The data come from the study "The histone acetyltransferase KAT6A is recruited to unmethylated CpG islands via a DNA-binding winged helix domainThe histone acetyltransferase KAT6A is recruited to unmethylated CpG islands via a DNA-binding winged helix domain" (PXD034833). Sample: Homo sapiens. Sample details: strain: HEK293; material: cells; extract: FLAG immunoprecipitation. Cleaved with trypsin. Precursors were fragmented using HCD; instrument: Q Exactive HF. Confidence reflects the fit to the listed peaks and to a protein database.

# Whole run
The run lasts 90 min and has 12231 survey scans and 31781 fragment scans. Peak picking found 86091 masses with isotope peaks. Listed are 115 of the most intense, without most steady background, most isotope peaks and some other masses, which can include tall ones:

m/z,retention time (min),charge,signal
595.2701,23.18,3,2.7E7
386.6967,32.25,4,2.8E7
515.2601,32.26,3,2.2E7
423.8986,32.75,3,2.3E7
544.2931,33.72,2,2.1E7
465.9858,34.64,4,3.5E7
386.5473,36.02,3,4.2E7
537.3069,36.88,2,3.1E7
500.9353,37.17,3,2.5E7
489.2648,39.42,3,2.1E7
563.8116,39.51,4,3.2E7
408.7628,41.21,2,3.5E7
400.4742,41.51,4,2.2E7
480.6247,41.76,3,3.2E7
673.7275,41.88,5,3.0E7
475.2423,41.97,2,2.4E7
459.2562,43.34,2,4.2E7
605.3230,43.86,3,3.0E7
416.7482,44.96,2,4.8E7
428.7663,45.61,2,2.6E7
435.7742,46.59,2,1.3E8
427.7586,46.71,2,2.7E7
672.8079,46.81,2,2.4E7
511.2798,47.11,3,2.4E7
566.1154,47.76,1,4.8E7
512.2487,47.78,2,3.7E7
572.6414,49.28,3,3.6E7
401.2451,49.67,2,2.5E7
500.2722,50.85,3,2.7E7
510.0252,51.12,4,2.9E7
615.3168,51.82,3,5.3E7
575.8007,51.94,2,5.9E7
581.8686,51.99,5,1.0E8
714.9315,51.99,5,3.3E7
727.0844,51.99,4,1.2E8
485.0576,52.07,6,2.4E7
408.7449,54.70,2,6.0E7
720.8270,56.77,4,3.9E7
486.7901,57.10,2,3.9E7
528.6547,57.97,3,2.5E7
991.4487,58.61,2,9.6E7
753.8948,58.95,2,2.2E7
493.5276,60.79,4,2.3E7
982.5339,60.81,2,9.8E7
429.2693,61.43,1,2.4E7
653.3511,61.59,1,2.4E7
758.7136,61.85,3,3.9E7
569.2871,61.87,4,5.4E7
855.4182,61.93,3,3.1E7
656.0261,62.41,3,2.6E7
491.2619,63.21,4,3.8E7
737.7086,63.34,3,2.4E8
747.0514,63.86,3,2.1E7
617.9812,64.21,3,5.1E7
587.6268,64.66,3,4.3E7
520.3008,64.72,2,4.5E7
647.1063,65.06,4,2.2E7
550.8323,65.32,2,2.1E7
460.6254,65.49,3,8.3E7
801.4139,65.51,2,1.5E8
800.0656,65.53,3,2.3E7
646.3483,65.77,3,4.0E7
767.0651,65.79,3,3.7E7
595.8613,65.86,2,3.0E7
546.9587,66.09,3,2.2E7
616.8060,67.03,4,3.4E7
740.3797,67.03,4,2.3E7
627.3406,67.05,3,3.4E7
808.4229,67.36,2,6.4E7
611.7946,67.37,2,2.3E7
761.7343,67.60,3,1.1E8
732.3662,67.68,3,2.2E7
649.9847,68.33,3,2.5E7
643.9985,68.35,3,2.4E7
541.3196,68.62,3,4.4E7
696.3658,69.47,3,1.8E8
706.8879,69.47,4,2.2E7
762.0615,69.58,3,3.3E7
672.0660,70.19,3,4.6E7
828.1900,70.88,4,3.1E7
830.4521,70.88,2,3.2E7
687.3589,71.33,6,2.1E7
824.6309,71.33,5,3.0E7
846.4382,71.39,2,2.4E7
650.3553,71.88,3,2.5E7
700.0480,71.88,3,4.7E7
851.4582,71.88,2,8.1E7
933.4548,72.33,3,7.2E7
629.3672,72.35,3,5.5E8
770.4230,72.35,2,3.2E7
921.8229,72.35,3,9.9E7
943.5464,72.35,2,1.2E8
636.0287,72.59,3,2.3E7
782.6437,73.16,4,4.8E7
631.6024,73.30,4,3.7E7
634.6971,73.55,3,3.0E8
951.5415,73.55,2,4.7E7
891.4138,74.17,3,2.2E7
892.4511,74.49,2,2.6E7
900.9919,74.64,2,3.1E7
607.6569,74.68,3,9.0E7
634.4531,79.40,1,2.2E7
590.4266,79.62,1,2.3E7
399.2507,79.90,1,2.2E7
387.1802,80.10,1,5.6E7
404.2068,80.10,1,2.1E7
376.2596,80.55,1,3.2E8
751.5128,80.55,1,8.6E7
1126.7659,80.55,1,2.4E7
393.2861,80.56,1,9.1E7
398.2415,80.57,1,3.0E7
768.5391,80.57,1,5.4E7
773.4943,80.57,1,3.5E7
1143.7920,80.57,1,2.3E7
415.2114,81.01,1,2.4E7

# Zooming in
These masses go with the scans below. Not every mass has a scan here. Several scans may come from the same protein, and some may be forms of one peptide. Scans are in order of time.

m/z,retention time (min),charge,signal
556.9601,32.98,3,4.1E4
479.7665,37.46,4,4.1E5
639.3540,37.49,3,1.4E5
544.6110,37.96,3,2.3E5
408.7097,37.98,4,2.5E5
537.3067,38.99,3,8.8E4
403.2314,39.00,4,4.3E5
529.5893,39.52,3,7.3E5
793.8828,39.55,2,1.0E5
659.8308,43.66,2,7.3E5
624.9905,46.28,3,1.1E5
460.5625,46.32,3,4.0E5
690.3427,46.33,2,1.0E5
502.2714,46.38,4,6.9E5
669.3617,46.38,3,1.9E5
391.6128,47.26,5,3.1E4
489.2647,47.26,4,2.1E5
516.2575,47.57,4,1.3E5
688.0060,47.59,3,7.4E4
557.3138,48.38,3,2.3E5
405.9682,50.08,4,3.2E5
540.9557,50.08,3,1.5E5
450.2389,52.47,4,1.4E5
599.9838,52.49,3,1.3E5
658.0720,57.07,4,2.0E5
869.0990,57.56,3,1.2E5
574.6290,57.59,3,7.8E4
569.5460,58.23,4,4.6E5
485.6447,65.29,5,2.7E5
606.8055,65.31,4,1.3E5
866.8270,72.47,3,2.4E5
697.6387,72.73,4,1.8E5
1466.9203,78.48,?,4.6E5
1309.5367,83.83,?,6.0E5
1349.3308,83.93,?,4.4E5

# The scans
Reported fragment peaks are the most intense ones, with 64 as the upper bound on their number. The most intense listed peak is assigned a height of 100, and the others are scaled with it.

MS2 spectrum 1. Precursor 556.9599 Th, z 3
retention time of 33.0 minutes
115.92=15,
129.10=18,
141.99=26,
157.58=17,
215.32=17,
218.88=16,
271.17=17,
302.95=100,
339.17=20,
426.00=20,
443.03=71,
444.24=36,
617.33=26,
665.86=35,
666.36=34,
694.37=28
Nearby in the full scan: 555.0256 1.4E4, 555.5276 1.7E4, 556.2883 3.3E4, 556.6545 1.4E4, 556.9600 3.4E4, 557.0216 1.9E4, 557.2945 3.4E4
Best candidate: [Gln->pyro-Glu]-QGLGPSGTSGARKPASSK - about even, 60%
Protein: General transcription factor 3C polypeptide 5 (GTF3C5, Q9Y5Q8), if the peptide is right
Fragment matches:
129.10 y1-H2O
339.17 b4
617.33 y13^2+
665.86 y14^2+
694.37 y15^2+

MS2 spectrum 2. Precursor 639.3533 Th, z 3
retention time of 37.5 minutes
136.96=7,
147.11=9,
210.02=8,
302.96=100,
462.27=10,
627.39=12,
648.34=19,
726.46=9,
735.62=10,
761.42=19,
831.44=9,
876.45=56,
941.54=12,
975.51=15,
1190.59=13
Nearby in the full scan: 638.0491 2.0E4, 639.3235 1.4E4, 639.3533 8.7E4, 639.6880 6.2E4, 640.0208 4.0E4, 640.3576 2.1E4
Best candidate: KKAEAVVNTVDISEREK - highly likely, 90%
Protein: pre-rRNA 2'-O-ribose RNA methyltransferase FTSJ3 (FTSJ3, Q8IY81)
Fragment matches:
147.11 y1
462.27 b9-H2O^2+
627.39 b6
648.34 y5
726.46 b7
761.42 y6
876.45 y7
941.54 b9
975.51 y8
1190.59 y10

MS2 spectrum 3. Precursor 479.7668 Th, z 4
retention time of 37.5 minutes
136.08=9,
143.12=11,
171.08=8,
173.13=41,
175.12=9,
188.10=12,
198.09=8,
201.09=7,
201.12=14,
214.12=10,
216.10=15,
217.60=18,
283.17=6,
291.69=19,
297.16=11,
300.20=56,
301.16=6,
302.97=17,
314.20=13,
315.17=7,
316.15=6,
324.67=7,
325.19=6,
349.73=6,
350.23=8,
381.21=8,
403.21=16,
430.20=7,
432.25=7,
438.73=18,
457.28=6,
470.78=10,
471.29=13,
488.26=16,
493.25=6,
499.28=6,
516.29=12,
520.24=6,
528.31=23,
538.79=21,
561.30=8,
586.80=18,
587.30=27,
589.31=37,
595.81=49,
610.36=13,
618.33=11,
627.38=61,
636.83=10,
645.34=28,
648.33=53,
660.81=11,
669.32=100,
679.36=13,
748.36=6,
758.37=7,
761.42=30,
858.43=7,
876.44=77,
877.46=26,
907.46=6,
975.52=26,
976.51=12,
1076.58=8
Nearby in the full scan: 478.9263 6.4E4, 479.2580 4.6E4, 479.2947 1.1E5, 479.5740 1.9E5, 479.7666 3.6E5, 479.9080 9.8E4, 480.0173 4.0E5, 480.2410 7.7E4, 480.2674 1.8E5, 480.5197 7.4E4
The same neutral mass as scan 2, in a different charge state and at about the same time. The peaks in common include that scan's b6, y5, y6, y7 and y8.
Best candidate: KKAEAVVNTVDISEREK - almost certain, 99%
Protein: pre-rRNA 2'-O-ribose RNA methyltransferase FTSJ3 (FTSJ3, Q8IY81)
Fragment matches:
173.13 int TV-CO
188.10 int NT-CO
198.09 int NT-H2O
201.09 int AE
201.12 int TV
214.12 int VN
216.10 int NT
297.16 int VNT-H2O
314.20 b6^2+
315.17 int VNT
316.15 y5-NH3^2+
324.67 y5^2+
381.21 y6^2+
430.20 int NTVD
432.25 y3
438.73 y7^2+
457.28 b4
488.26 y8^2+
528.31 b5
538.79 y9^2+
561.30 y4
586.80 y10-H2O^2+
587.30 y10-NH3^2+
595.81 y10^2+
610.36 b6-NH3
627.38 b6
636.83 y11-NH3^2+
645.34 y11^2+
648.33 y5
761.42 y6
858.43 y7-H2O
876.44 y7
975.52 y8
1076.58 y9

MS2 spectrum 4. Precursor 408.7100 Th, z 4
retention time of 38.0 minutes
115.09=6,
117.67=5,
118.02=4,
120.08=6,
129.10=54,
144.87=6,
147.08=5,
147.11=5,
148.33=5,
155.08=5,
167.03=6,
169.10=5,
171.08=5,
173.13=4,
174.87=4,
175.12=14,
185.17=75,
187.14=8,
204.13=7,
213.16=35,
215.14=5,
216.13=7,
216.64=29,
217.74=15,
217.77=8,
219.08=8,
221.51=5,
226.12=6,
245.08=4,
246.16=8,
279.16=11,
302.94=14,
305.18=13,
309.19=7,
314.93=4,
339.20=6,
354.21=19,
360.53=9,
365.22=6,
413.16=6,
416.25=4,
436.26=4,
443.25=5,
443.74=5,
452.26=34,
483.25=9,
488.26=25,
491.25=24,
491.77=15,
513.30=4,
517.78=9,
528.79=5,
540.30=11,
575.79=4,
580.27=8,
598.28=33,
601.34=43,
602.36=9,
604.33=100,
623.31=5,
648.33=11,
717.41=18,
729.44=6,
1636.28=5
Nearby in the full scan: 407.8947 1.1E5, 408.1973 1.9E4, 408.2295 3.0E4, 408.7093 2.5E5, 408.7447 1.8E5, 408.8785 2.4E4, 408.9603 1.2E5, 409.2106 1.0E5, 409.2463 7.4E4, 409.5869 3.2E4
Best candidate: KGPAEDMSSKLNQAR - almost certain, 99%
Protein: Cytoskeleton-associated protein 5 (CKAP5, Q14008)
Fragment matches:
169.10 b2-NH3
175.12 y1
226.12 int GPA
246.16 y2
354.21 b4
365.22 y6^2+
416.25 int SSKL
443.25 y8-H2O^2+
443.74 y8-NH3^2+
452.26 y8^2+
483.25 b5
488.26 y4
517.78 y9^2+
580.27 b6-H2O
598.28 b6
601.34 y5
729.44 y6

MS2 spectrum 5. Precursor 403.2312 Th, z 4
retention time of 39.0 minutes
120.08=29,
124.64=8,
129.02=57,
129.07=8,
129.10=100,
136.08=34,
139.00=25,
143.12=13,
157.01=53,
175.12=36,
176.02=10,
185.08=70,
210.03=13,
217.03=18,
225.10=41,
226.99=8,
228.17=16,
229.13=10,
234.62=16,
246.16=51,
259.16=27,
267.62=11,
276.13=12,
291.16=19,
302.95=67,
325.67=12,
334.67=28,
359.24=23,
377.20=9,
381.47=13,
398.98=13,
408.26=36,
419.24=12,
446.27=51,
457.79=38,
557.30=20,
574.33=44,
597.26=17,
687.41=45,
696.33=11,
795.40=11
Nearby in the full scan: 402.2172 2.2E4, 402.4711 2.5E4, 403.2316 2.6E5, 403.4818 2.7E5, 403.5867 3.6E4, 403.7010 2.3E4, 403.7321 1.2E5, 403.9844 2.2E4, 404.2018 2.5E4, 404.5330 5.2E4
Best candidate: SHKDEVVKIQSLAR - almost certain, 99%
Protein: Ras GTPase-activating-like protein IQGAP1 (IQGAP1, P46940)
Fragment matches:
175.12 y1
225.10 b2
228.17 int VK
229.13 y2-NH3
234.62 b4^2+
246.16 y2
359.24 y3
381.47 y13^4+
398.98 parent-NH3^4+
408.26 y7^2+
446.27 y4
457.79 y8^2+
557.30 y5-NH3
574.33 y5
597.26 b5
687.41 y6
696.33 b6
795.40 b7

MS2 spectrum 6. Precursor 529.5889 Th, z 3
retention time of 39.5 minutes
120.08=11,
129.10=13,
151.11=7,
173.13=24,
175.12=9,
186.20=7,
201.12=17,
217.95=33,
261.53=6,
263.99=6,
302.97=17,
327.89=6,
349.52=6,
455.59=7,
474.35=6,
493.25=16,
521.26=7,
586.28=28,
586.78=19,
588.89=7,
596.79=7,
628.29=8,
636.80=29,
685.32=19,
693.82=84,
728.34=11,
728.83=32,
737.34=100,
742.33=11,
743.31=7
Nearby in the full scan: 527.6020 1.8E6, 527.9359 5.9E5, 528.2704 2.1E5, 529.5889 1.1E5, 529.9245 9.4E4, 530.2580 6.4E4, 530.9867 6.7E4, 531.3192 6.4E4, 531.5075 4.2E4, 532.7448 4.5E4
Best candidate: LSNTGEYESQRFR - almost certain, 99%
Protein: Isoform 2 of Probable thioesterase PNKD (PNKD, Q8N490-2)
Fragment matches:
120.08 immonium F
173.13 a2
175.12 y1
201.12 b2
493.25 y7^2+
586.28 y9^2+
628.29 y10-NH3^2+
636.80 y10^2+
685.32 y11-NH3^2+
693.82 y11^2+
728.34 y12-H2O^2+
728.83 y12-NH3^2+
737.34 y12^2+

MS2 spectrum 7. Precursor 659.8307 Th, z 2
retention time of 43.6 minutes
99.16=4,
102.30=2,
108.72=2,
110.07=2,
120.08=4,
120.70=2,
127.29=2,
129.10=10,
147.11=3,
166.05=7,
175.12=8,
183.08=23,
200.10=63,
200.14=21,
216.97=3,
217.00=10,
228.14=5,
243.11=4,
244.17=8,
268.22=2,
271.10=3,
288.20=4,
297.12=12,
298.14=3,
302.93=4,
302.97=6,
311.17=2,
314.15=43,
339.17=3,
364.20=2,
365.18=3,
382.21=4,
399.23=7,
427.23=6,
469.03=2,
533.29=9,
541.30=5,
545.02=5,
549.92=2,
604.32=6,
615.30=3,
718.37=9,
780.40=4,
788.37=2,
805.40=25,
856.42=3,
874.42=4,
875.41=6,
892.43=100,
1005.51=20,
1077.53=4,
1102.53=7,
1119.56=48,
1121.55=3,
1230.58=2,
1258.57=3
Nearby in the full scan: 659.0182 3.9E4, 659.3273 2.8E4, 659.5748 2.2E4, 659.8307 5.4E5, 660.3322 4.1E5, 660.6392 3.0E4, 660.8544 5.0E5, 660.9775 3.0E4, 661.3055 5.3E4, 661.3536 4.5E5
Best candidate: AQNISSNANMLR - almost certain, 99%
Protein: Cytoskeleton-associated protein 5 (CKAP5, Q14008)
Fragment matches:
175.12 y1
183.08 b2-NH3
200.10 b2
200.14 int NI-CO
228.14 int NI
243.11 int QN
288.20 y2
297.12 b3-NH3
314.15 b3
399.23 a4
427.23 b4
533.29 y4
604.32 y5
615.30 y11-H2O^2+
718.37 y6
788.37 y7-NH3
805.40 y7
874.42 y8-H2O
875.41 y8-NH3
892.43 y8
1005.51 y9
1102.53 y10-NH3
1119.56 y10
1230.58 y11-NH3

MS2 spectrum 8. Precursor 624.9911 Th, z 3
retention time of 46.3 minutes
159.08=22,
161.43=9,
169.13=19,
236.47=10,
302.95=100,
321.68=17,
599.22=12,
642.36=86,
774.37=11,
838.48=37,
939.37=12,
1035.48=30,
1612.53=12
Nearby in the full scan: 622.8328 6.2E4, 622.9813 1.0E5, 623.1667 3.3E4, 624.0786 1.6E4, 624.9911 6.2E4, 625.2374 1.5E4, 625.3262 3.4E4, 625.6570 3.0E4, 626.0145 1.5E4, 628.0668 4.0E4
Best candidate: SAAPLHSDQQPVPEQLR - about even, 60%
Protein: Diacylglycerol kinase zeta (DGKZ, Q13574), if the peptide is right
Fragment matches:
159.08 b2
321.68 y5^2+
642.36 y5
838.48 y7
1035.48 b10

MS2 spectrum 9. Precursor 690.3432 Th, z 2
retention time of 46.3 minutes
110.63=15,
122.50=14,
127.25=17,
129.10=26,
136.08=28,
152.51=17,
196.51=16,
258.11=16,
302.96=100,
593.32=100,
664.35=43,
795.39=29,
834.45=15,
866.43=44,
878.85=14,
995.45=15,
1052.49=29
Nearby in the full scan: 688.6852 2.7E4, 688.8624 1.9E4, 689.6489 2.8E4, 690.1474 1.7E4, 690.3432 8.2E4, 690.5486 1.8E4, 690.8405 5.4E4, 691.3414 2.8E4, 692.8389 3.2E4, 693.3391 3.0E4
Best candidate: LDVGEAMAPPSHR - highly likely, 90%
Protein: Proline-, glutamic acid- and leucine-rich protein 1 (PELP1, Q8IZL8)
Fragment matches:
593.32 y5
664.35 y6
795.39 y7
866.43 y8
1052.49 y10

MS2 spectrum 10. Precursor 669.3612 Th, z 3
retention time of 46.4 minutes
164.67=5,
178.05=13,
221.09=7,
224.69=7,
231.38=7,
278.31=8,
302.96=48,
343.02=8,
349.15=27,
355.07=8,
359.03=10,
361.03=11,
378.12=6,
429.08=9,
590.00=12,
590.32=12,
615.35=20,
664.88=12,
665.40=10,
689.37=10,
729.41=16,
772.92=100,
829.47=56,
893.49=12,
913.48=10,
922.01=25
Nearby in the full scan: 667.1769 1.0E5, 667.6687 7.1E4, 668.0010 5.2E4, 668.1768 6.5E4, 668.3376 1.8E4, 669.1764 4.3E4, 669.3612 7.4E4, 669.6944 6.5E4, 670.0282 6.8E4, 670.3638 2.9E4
Best candidate: YGQISEVVVVKDRETQR - almost certain, 99%
Protein: Cold-inducible RNA-binding protein (CIRBP, Q14011)
Fragment matches:
221.09 b2
349.15 b3
615.35 y10^2+
664.88 y11^2+
689.37 y5
729.41 y12^2+
772.92 y13^2+
829.47 y14^2+
893.49 y15^2+
913.48 y16-NH3^2+
922.01 y16^2+

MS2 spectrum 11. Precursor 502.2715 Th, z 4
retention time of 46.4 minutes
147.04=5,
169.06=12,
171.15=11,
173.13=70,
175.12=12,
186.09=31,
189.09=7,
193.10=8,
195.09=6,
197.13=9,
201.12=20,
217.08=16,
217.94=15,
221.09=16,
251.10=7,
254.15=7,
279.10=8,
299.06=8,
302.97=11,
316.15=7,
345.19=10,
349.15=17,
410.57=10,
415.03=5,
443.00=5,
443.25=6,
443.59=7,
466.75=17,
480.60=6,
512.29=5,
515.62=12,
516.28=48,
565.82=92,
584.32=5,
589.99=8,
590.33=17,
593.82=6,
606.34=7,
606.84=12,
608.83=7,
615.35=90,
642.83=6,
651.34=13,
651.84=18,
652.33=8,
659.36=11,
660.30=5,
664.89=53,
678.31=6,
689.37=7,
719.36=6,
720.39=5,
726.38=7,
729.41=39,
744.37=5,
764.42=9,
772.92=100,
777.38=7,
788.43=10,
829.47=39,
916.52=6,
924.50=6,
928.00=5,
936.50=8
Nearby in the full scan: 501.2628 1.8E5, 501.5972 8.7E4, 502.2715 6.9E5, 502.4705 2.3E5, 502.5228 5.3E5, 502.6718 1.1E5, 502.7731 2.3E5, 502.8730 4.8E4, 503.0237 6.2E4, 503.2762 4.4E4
Same neutral mass as scan 10, in a different charge state and at about the same time. The peaks in common include that scan's b2, b3, y5, y10^2+, y11^2+, y12^2+, y13^2+ and y14^2+.
Best candidate: YGQISEVVVVKDRETQR - almost certain, 99%
Protein: Cold-inducible RNA-binding protein (CIRBP, Q14011)
Fragment matches:
173.13 int IS-CO
175.12 y1
186.09 int GQ
189.09 int SE-CO
193.10 a2
201.12 int IS
217.08 int SE
221.09 b2
316.15 int SEV
345.19 y5^2+
349.15 b3
410.57 y10^3+
443.59 y11^3+
466.75 y7^2+
515.62 y13^3+
516.28 y8^2+
565.82 y9^2+
606.84 y10-NH3^2+
615.35 y10^2+
659.36 b12^2+
660.30 b6-H2O
664.89 y11^2+
678.31 b6
689.37 y5
729.41 y12^2+
764.42 y13-NH3^2+
772.92 y13^2+
777.38 b7
829.47 y14^2+

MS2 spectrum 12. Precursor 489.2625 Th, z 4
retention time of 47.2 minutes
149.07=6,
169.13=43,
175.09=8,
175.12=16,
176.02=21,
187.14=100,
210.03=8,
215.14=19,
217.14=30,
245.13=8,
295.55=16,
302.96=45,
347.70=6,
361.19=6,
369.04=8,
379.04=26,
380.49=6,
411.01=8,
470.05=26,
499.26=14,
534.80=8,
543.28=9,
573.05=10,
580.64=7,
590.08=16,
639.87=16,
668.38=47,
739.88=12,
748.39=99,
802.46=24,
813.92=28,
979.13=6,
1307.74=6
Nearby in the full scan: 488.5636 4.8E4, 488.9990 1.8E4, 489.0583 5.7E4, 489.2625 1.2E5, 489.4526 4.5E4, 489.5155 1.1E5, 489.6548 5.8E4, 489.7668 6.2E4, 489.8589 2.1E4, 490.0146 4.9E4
Best candidate: TILMC[Carbamidomethyl]GPLIKEETHRR - highly likely, 90%
Protein: Proline-, glutamic acid- and leucine-rich protein 1 (PELP1, Q8IZL8)
Fragment matches:
175.12 y1
187.14 a2
215.14 b2
217.14 int LM-CO
245.13 int LM
499.26 y12^3+
534.80 y8^2+
580.64 y14^3+
639.87 y10^2+
668.38 y11^2+
739.88 y12-NH3^2+
748.39 y12^2+
813.92 y13^2+

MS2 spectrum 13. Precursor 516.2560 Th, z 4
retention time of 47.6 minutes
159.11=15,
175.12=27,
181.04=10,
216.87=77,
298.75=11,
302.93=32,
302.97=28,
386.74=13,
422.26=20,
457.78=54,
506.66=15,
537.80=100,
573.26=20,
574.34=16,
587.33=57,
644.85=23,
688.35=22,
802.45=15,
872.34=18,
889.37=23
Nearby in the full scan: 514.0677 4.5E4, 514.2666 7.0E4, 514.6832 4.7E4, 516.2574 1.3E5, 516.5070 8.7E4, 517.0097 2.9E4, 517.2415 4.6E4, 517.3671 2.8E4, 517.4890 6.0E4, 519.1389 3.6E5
Best candidate: KGDSNANSDVC[Carbamidomethyl]AAALRGLSR - highly likely, 90%
Protein: Proline-, glutamic acid- and leucine-rich protein 1 (PELP1, Q8IZL8)
Fragment matches:
175.12 y1
386.74 y7^2+
422.26 y8^2+
457.78 y9^2+
537.80 y10^2+
573.26 b6
587.33 y11^2+
644.85 y12^2+
872.34 b9-NH3
889.37 b9

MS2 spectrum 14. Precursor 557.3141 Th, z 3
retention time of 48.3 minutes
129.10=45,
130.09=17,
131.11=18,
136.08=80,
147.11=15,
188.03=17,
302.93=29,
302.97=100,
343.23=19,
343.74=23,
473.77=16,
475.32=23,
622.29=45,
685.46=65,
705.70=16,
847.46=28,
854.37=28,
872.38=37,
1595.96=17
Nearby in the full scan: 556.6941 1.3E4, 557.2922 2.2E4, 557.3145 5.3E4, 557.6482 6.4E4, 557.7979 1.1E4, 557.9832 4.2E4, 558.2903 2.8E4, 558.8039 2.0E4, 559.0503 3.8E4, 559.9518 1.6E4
Best candidate: RSTYNYSLPITVKK - highly likely, 90%
Protein: General transcription factor 3C polypeptide 5 (GTF3C5, Q9Y5Q8)
Fragment matches:
129.10 y1-H2O
130.09 y1-NH3
136.08 immonium Y
147.11 y1
343.23 y6^2+
475.32 y4
622.29 b5
685.46 y6
854.37 b7-H2O
872.38 b7

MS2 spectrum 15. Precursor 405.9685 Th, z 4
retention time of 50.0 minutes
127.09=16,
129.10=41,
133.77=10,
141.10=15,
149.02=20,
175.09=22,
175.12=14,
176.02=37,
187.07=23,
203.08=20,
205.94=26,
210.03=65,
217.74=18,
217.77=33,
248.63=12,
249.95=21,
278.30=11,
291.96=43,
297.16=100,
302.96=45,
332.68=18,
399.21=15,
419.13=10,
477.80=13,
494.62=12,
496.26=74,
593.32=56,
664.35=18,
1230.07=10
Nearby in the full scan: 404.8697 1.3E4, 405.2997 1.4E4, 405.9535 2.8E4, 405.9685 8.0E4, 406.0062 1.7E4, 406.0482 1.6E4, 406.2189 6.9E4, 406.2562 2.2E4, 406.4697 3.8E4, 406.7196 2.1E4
Best candidate: LKLDVGEAMAPPSHR - highly likely, 90%
Protein: Proline-, glutamic acid- and leucine-rich protein 1 (PELP1, Q8IZL8)
Fragment matches:
175.12 y1
248.63 y4^2+
297.16 y5^2+
332.68 y6^2+
399.21 y3
496.26 y4
593.32 y5
664.35 y6

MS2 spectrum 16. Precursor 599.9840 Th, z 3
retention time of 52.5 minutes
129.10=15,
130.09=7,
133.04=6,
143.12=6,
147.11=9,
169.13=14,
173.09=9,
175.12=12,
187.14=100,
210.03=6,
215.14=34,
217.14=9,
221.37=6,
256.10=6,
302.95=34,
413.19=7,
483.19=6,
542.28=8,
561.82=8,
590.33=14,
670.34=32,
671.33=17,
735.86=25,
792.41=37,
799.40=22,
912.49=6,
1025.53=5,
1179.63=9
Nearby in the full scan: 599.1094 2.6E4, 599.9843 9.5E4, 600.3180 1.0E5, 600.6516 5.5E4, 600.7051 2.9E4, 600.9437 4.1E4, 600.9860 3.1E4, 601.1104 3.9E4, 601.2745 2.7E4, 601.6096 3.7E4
Compared with scan 12, the neutral mass is about 156.09 Da lighter. Shared peaks include scan 12's b2 and y1. Moved by the same mass, divided by the ion's charge: that scan's y10^2+ to 561.82 (y9^2+ here), y11^2+ to 590.33 (y10^2+ here), y12^2+ to 670.34 (y11^2+ here), y13^2+ to 735.86 (y12^2+ here).
Best candidate: TILMC[Carbamidomethyl]GPLIKEETHR - almost certain, 99%
Protein: Proline-, glutamic acid- and leucine-rich protein 1 (PELP1, Q8IZL8)
Fragment matches:
133.04 immonium C(cam)
175.12 y1
187.14 a2
215.14 b2
542.28 y4
561.82 y9^2+
590.33 y10^2+
670.34 y11^2+
735.86 y12^2+
792.41 y13^2+
799.40 y6
912.49 y7
1179.63 y10

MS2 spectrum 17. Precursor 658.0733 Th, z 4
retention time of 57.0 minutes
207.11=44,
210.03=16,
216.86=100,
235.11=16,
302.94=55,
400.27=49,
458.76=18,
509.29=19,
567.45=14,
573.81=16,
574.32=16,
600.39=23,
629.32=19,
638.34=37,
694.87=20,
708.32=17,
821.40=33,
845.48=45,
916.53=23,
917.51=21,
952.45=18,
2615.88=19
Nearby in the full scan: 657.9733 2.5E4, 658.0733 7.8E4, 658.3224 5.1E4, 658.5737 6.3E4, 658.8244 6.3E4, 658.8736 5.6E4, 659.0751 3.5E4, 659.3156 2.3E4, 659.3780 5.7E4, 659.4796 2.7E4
Best candidate: SFSKEELMSSDLEETAGSTSIPKR - almost certain, 99%
Protein: Nucleolar protein 56 (NOP56, O00567)
Fragment matches:
207.11 a2
235.11 b2
400.27 y3
458.76 y9^2+
509.29 y10^2+
573.81 y11^2+
600.39 y5
629.32 y12-H2O^2+
638.34 y12^2+
694.87 y13^2+
708.32 b6
821.40 b7
845.48 y8
916.53 y9
952.45 b8

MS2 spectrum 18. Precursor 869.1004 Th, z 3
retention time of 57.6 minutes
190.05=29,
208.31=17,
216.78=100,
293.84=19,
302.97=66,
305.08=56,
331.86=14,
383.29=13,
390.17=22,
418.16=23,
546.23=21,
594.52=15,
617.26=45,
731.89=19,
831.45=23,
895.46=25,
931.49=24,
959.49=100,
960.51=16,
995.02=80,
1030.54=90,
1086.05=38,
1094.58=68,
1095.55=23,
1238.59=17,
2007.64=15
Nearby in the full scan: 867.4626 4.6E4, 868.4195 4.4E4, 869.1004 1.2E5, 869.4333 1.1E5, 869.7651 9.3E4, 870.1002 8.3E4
Best candidate: [Acetyl]-M[Oxidation]DLQAAGAQAQGAAEPSRGPPLPSAR - highly likely, 90%
Protein: Coordinator of PRMT5 and differentiation stimulator (COPRS, Q9NQ92)
Fragment matches:
190.05 b1
305.08 b2
390.17 a3
418.16 b3
546.23 b4
617.26 b5
731.89 y15^2+
831.45 y17^2+
895.46 y18^2+
959.49 y20^2+
995.02 y21^2+
1030.54 y22^2+
1086.05 y23-NH3^2+
1094.58 y23^2+

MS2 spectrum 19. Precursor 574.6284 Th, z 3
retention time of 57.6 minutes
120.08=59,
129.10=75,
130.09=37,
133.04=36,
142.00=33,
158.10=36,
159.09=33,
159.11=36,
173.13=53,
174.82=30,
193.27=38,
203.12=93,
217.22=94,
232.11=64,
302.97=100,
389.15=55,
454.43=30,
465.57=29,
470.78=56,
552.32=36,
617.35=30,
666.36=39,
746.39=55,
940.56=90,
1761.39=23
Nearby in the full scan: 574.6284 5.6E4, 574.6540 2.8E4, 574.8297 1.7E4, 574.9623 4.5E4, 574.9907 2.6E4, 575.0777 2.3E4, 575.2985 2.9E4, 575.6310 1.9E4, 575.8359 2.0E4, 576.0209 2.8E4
Best candidate: MVC[Carbamidomethyl]VEYPGVVRDVAK - highly likely, 90%
Protein: General transcription factor 3C polypeptide 5 (GTF3C5, Q9Y5Q8)
Fragment matches:
129.10 y1-H2O
130.09 y1-NH3
133.04 immonium C(cam)
159.11 y3^2+
203.12 a2
389.15 int C[Carbamidomethyl]VE
470.78 y9^2+
552.32 y10^2+
746.39 y13^2+
940.56 y9

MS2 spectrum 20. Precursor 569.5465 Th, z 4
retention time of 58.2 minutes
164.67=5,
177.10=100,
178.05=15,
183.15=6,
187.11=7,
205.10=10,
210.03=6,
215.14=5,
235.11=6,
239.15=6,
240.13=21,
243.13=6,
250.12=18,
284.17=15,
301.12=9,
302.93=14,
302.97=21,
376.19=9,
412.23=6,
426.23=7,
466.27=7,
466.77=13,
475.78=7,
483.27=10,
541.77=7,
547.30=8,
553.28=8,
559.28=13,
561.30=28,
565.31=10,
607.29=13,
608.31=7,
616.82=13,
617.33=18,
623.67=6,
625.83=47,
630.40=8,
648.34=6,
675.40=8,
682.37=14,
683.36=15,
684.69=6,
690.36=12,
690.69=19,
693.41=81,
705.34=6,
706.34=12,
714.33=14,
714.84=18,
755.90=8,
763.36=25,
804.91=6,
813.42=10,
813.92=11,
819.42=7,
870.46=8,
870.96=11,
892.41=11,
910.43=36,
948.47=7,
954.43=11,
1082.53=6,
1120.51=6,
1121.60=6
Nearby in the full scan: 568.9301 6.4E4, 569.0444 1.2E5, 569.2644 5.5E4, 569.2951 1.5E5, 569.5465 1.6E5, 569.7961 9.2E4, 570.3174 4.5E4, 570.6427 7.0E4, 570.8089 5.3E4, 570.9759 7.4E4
Best candidate: no reliable match

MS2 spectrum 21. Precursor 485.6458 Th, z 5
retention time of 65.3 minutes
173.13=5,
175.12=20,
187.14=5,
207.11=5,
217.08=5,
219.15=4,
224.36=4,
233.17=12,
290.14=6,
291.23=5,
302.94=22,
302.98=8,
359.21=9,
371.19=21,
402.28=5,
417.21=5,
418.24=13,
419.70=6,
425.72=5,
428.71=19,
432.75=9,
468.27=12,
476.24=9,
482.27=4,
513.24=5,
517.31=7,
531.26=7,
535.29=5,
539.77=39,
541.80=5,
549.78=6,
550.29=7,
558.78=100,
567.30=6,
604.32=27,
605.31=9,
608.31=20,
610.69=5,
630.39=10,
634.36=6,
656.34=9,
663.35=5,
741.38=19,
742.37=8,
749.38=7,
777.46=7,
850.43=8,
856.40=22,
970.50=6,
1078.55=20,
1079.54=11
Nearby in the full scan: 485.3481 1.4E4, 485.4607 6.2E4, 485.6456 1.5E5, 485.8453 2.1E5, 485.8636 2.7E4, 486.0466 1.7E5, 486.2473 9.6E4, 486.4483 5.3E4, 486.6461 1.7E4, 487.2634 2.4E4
Best candidate: KKYDVDTLDMVFLDHWKDR - almost certain, 99%
Protein: Catechol O-methyltransferase (COMT, P21964)
Fragment matches:
175.12 y1
290.14 y2
371.19 y5^2+
417.21 b7-NH3^2+
418.24 y3
419.70 y6-H2O^2+
425.72 b7^2+
428.71 y6^2+
476.24 y7-H2O^2+
531.26 b9-NH3^2+
535.29 b4
539.77 b9^2+
549.78 y8-H2O^2+
550.29 y8-H2O^2+ isotope
558.78 y8^2+
604.32 y4
608.31 y9^2+
634.36 b5
741.38 y5
749.38 b6
850.43 b7
856.40 y6
1078.55 b9

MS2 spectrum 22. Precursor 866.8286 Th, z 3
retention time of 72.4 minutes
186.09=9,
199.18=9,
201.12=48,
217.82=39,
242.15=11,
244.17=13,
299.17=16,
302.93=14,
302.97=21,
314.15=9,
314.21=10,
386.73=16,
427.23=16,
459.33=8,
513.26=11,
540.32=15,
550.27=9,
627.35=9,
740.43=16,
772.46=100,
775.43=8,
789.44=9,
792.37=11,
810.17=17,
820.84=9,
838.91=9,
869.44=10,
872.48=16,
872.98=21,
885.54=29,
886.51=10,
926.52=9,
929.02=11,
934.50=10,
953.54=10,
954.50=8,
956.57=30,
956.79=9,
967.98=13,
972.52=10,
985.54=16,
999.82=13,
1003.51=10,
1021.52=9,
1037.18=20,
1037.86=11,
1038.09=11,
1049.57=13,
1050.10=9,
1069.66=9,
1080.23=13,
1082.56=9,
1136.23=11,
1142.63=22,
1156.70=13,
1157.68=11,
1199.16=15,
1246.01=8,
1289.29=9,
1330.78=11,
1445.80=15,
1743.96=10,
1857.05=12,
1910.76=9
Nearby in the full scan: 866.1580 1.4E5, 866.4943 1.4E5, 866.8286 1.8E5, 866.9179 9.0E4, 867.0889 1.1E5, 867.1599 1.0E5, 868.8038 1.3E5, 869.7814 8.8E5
Best candidate: TVLGQQILGQLDSSSLALPSEAKLK via the M+2 peak - almost certain, 98%
Protein: Plakophilin-2 (PKP2, Q99959)
Fragment matches:
201.12 b2
299.17 int LGQ
314.15 int GQQ
314.21 b3
386.73 y7^2+
427.23 int LGQQ
459.33 y4
627.35 b6
740.43 b7
772.46 y7
872.48 y17^2+
872.98 y17^2+ isotope
885.54 y8
929.02 y18^2+
956.57 y9
1069.66 y10
1156.70 y11
1330.78 y13
1445.80 y14
1743.96 y17
1857.05 y18

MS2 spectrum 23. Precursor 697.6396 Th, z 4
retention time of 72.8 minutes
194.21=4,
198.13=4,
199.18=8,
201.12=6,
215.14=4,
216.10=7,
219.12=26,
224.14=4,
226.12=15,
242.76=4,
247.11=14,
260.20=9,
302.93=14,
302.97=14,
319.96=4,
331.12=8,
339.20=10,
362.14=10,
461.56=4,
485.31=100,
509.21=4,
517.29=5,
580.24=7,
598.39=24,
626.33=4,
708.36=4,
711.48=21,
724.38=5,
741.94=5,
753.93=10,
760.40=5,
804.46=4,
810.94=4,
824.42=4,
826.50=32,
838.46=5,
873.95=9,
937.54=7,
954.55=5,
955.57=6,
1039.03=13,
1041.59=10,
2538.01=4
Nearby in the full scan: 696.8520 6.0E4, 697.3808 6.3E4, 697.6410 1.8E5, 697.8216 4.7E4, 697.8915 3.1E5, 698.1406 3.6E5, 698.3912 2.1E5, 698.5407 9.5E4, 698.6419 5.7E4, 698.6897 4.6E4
Best candidate: M[Oxidation]VDFAGVKDKVTLVVGASQDIIPQLK - almost certain, 99%
Protein: Catechol O-methyltransferase (COMT, P21964)
Fragment matches:
201.12 int VT
215.14 int TL
216.10 int SQ
219.12 a2
226.12 int PQ
247.11 b2
260.20 y2
331.12 int SQD
339.20 int IPQ
362.14 b3
485.31 y4
509.21 b4
580.24 b5
598.39 y5
711.48 y6
760.40 b14^2+
826.50 y7
838.46 b16^2+
937.54 y8-NH3
954.55 y8
1039.03 b20^2+
1041.59 y9

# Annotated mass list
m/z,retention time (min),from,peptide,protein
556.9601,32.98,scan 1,[Gln->pyro-Glu]-QGLGPSGTSGARKPASSK (uncertain),"GTF3C5, if the peptide is right"
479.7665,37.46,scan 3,KKAEAVVNTVDISEREK,FTSJ3
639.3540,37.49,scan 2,KKAEAVVNTVDISEREK,FTSJ3
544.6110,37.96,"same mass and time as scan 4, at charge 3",KGPAEDMSSKLNQAR,CKAP5
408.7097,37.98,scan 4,KGPAEDMSSKLNQAR,CKAP5
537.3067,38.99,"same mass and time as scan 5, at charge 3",SHKDEVVKIQSLAR,IQGAP1
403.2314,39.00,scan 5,SHKDEVVKIQSLAR,IQGAP1
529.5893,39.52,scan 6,LSNTGEYESQRFR,PNKD
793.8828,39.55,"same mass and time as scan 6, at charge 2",LSNTGEYESQRFR,PNKD
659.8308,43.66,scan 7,AQNISSNANMLR,CKAP5
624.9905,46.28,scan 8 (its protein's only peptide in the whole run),SAAPLHSDQQPVPEQLR (uncertain),"DGKZ, if the peptide is right (rests on one peptide)"
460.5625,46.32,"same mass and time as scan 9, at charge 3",LDVGEAMAPPSHR,PELP1
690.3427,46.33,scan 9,LDVGEAMAPPSHR,PELP1
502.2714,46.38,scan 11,YGQISEVVVVKDRETQR,CIRBP
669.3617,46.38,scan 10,YGQISEVVVVKDRETQR,CIRBP
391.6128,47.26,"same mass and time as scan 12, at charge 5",TILMC[Carbamidomethyl]GPLIKEETHRR,PELP1
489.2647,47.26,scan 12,TILMC[Carbamidomethyl]GPLIKEETHRR,PELP1
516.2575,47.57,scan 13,KGDSNANSDVC[Carbamidomethyl]AAALRGLSR,PELP1
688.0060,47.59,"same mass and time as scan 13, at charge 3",KGDSNANSDVC[Carbamidomethyl]AAALRGLSR,PELP1
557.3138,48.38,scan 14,RSTYNYSLPITVKK,GTF3C5
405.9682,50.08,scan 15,LKLDVGEAMAPPSHR,PELP1
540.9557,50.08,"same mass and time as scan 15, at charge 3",LKLDVGEAMAPPSHR,PELP1
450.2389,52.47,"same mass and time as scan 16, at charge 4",TILMC[Carbamidomethyl]GPLIKEETHR,PELP1
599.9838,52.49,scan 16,TILMC[Carbamidomethyl]GPLIKEETHR,PELP1
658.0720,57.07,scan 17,SFSKEELMSSDLEETAGSTSIPKR,NOP56
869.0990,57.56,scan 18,[Acetyl]-M[Oxidation]DLQAAGAQAQGAAEPSRGPPLPSAR,COPRS
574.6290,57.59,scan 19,MVC[Carbamidomethyl]VEYPGVVRDVAK,GTF3C5
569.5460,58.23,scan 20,unassigned,-
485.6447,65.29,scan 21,KKYDVDTLDMVFLDHWKDR,COMT
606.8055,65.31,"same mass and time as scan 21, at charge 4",KKYDVDTLDMVFLDHWKDR,COMT
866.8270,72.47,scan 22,TVLGQQILGQLDSSSLALPSEAKLK via the M+2 peak,PKP2
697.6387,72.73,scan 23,M[Oxidation]VDFAGVKDKVTLVVGASQDIIPQLK,COMT
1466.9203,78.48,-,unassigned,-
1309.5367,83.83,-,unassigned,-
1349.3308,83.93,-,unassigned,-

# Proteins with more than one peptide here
- Scans 4 and 7: 2 peptides of Cytoskeleton-associated protein 5 (CKAP5, Q14008). These scans cover residues 1442-1468 of its 2032 residues.
- Scans 9, 12, 13, 15 and 16: 5 peptides of Proline-, glutamic acid- and leucine-rich protein 1 (PELP1, Q8IZL8). These scans cover residues 497-547 of its 1130 residues.
- Scans 14 and 19: 2 peptides of General transcription factor 3C polypeptide 5 (GTF3C5, Q9Y5Q8). These scans cover residues 24-38 and 342-355 of its 519 residues. Scan 1 may belong here too.
- Scans 21 and 23: 2 peptides of Catechol O-methyltransferase (COMT, P21964). These scans cover residues 152-196 of its 271 residues.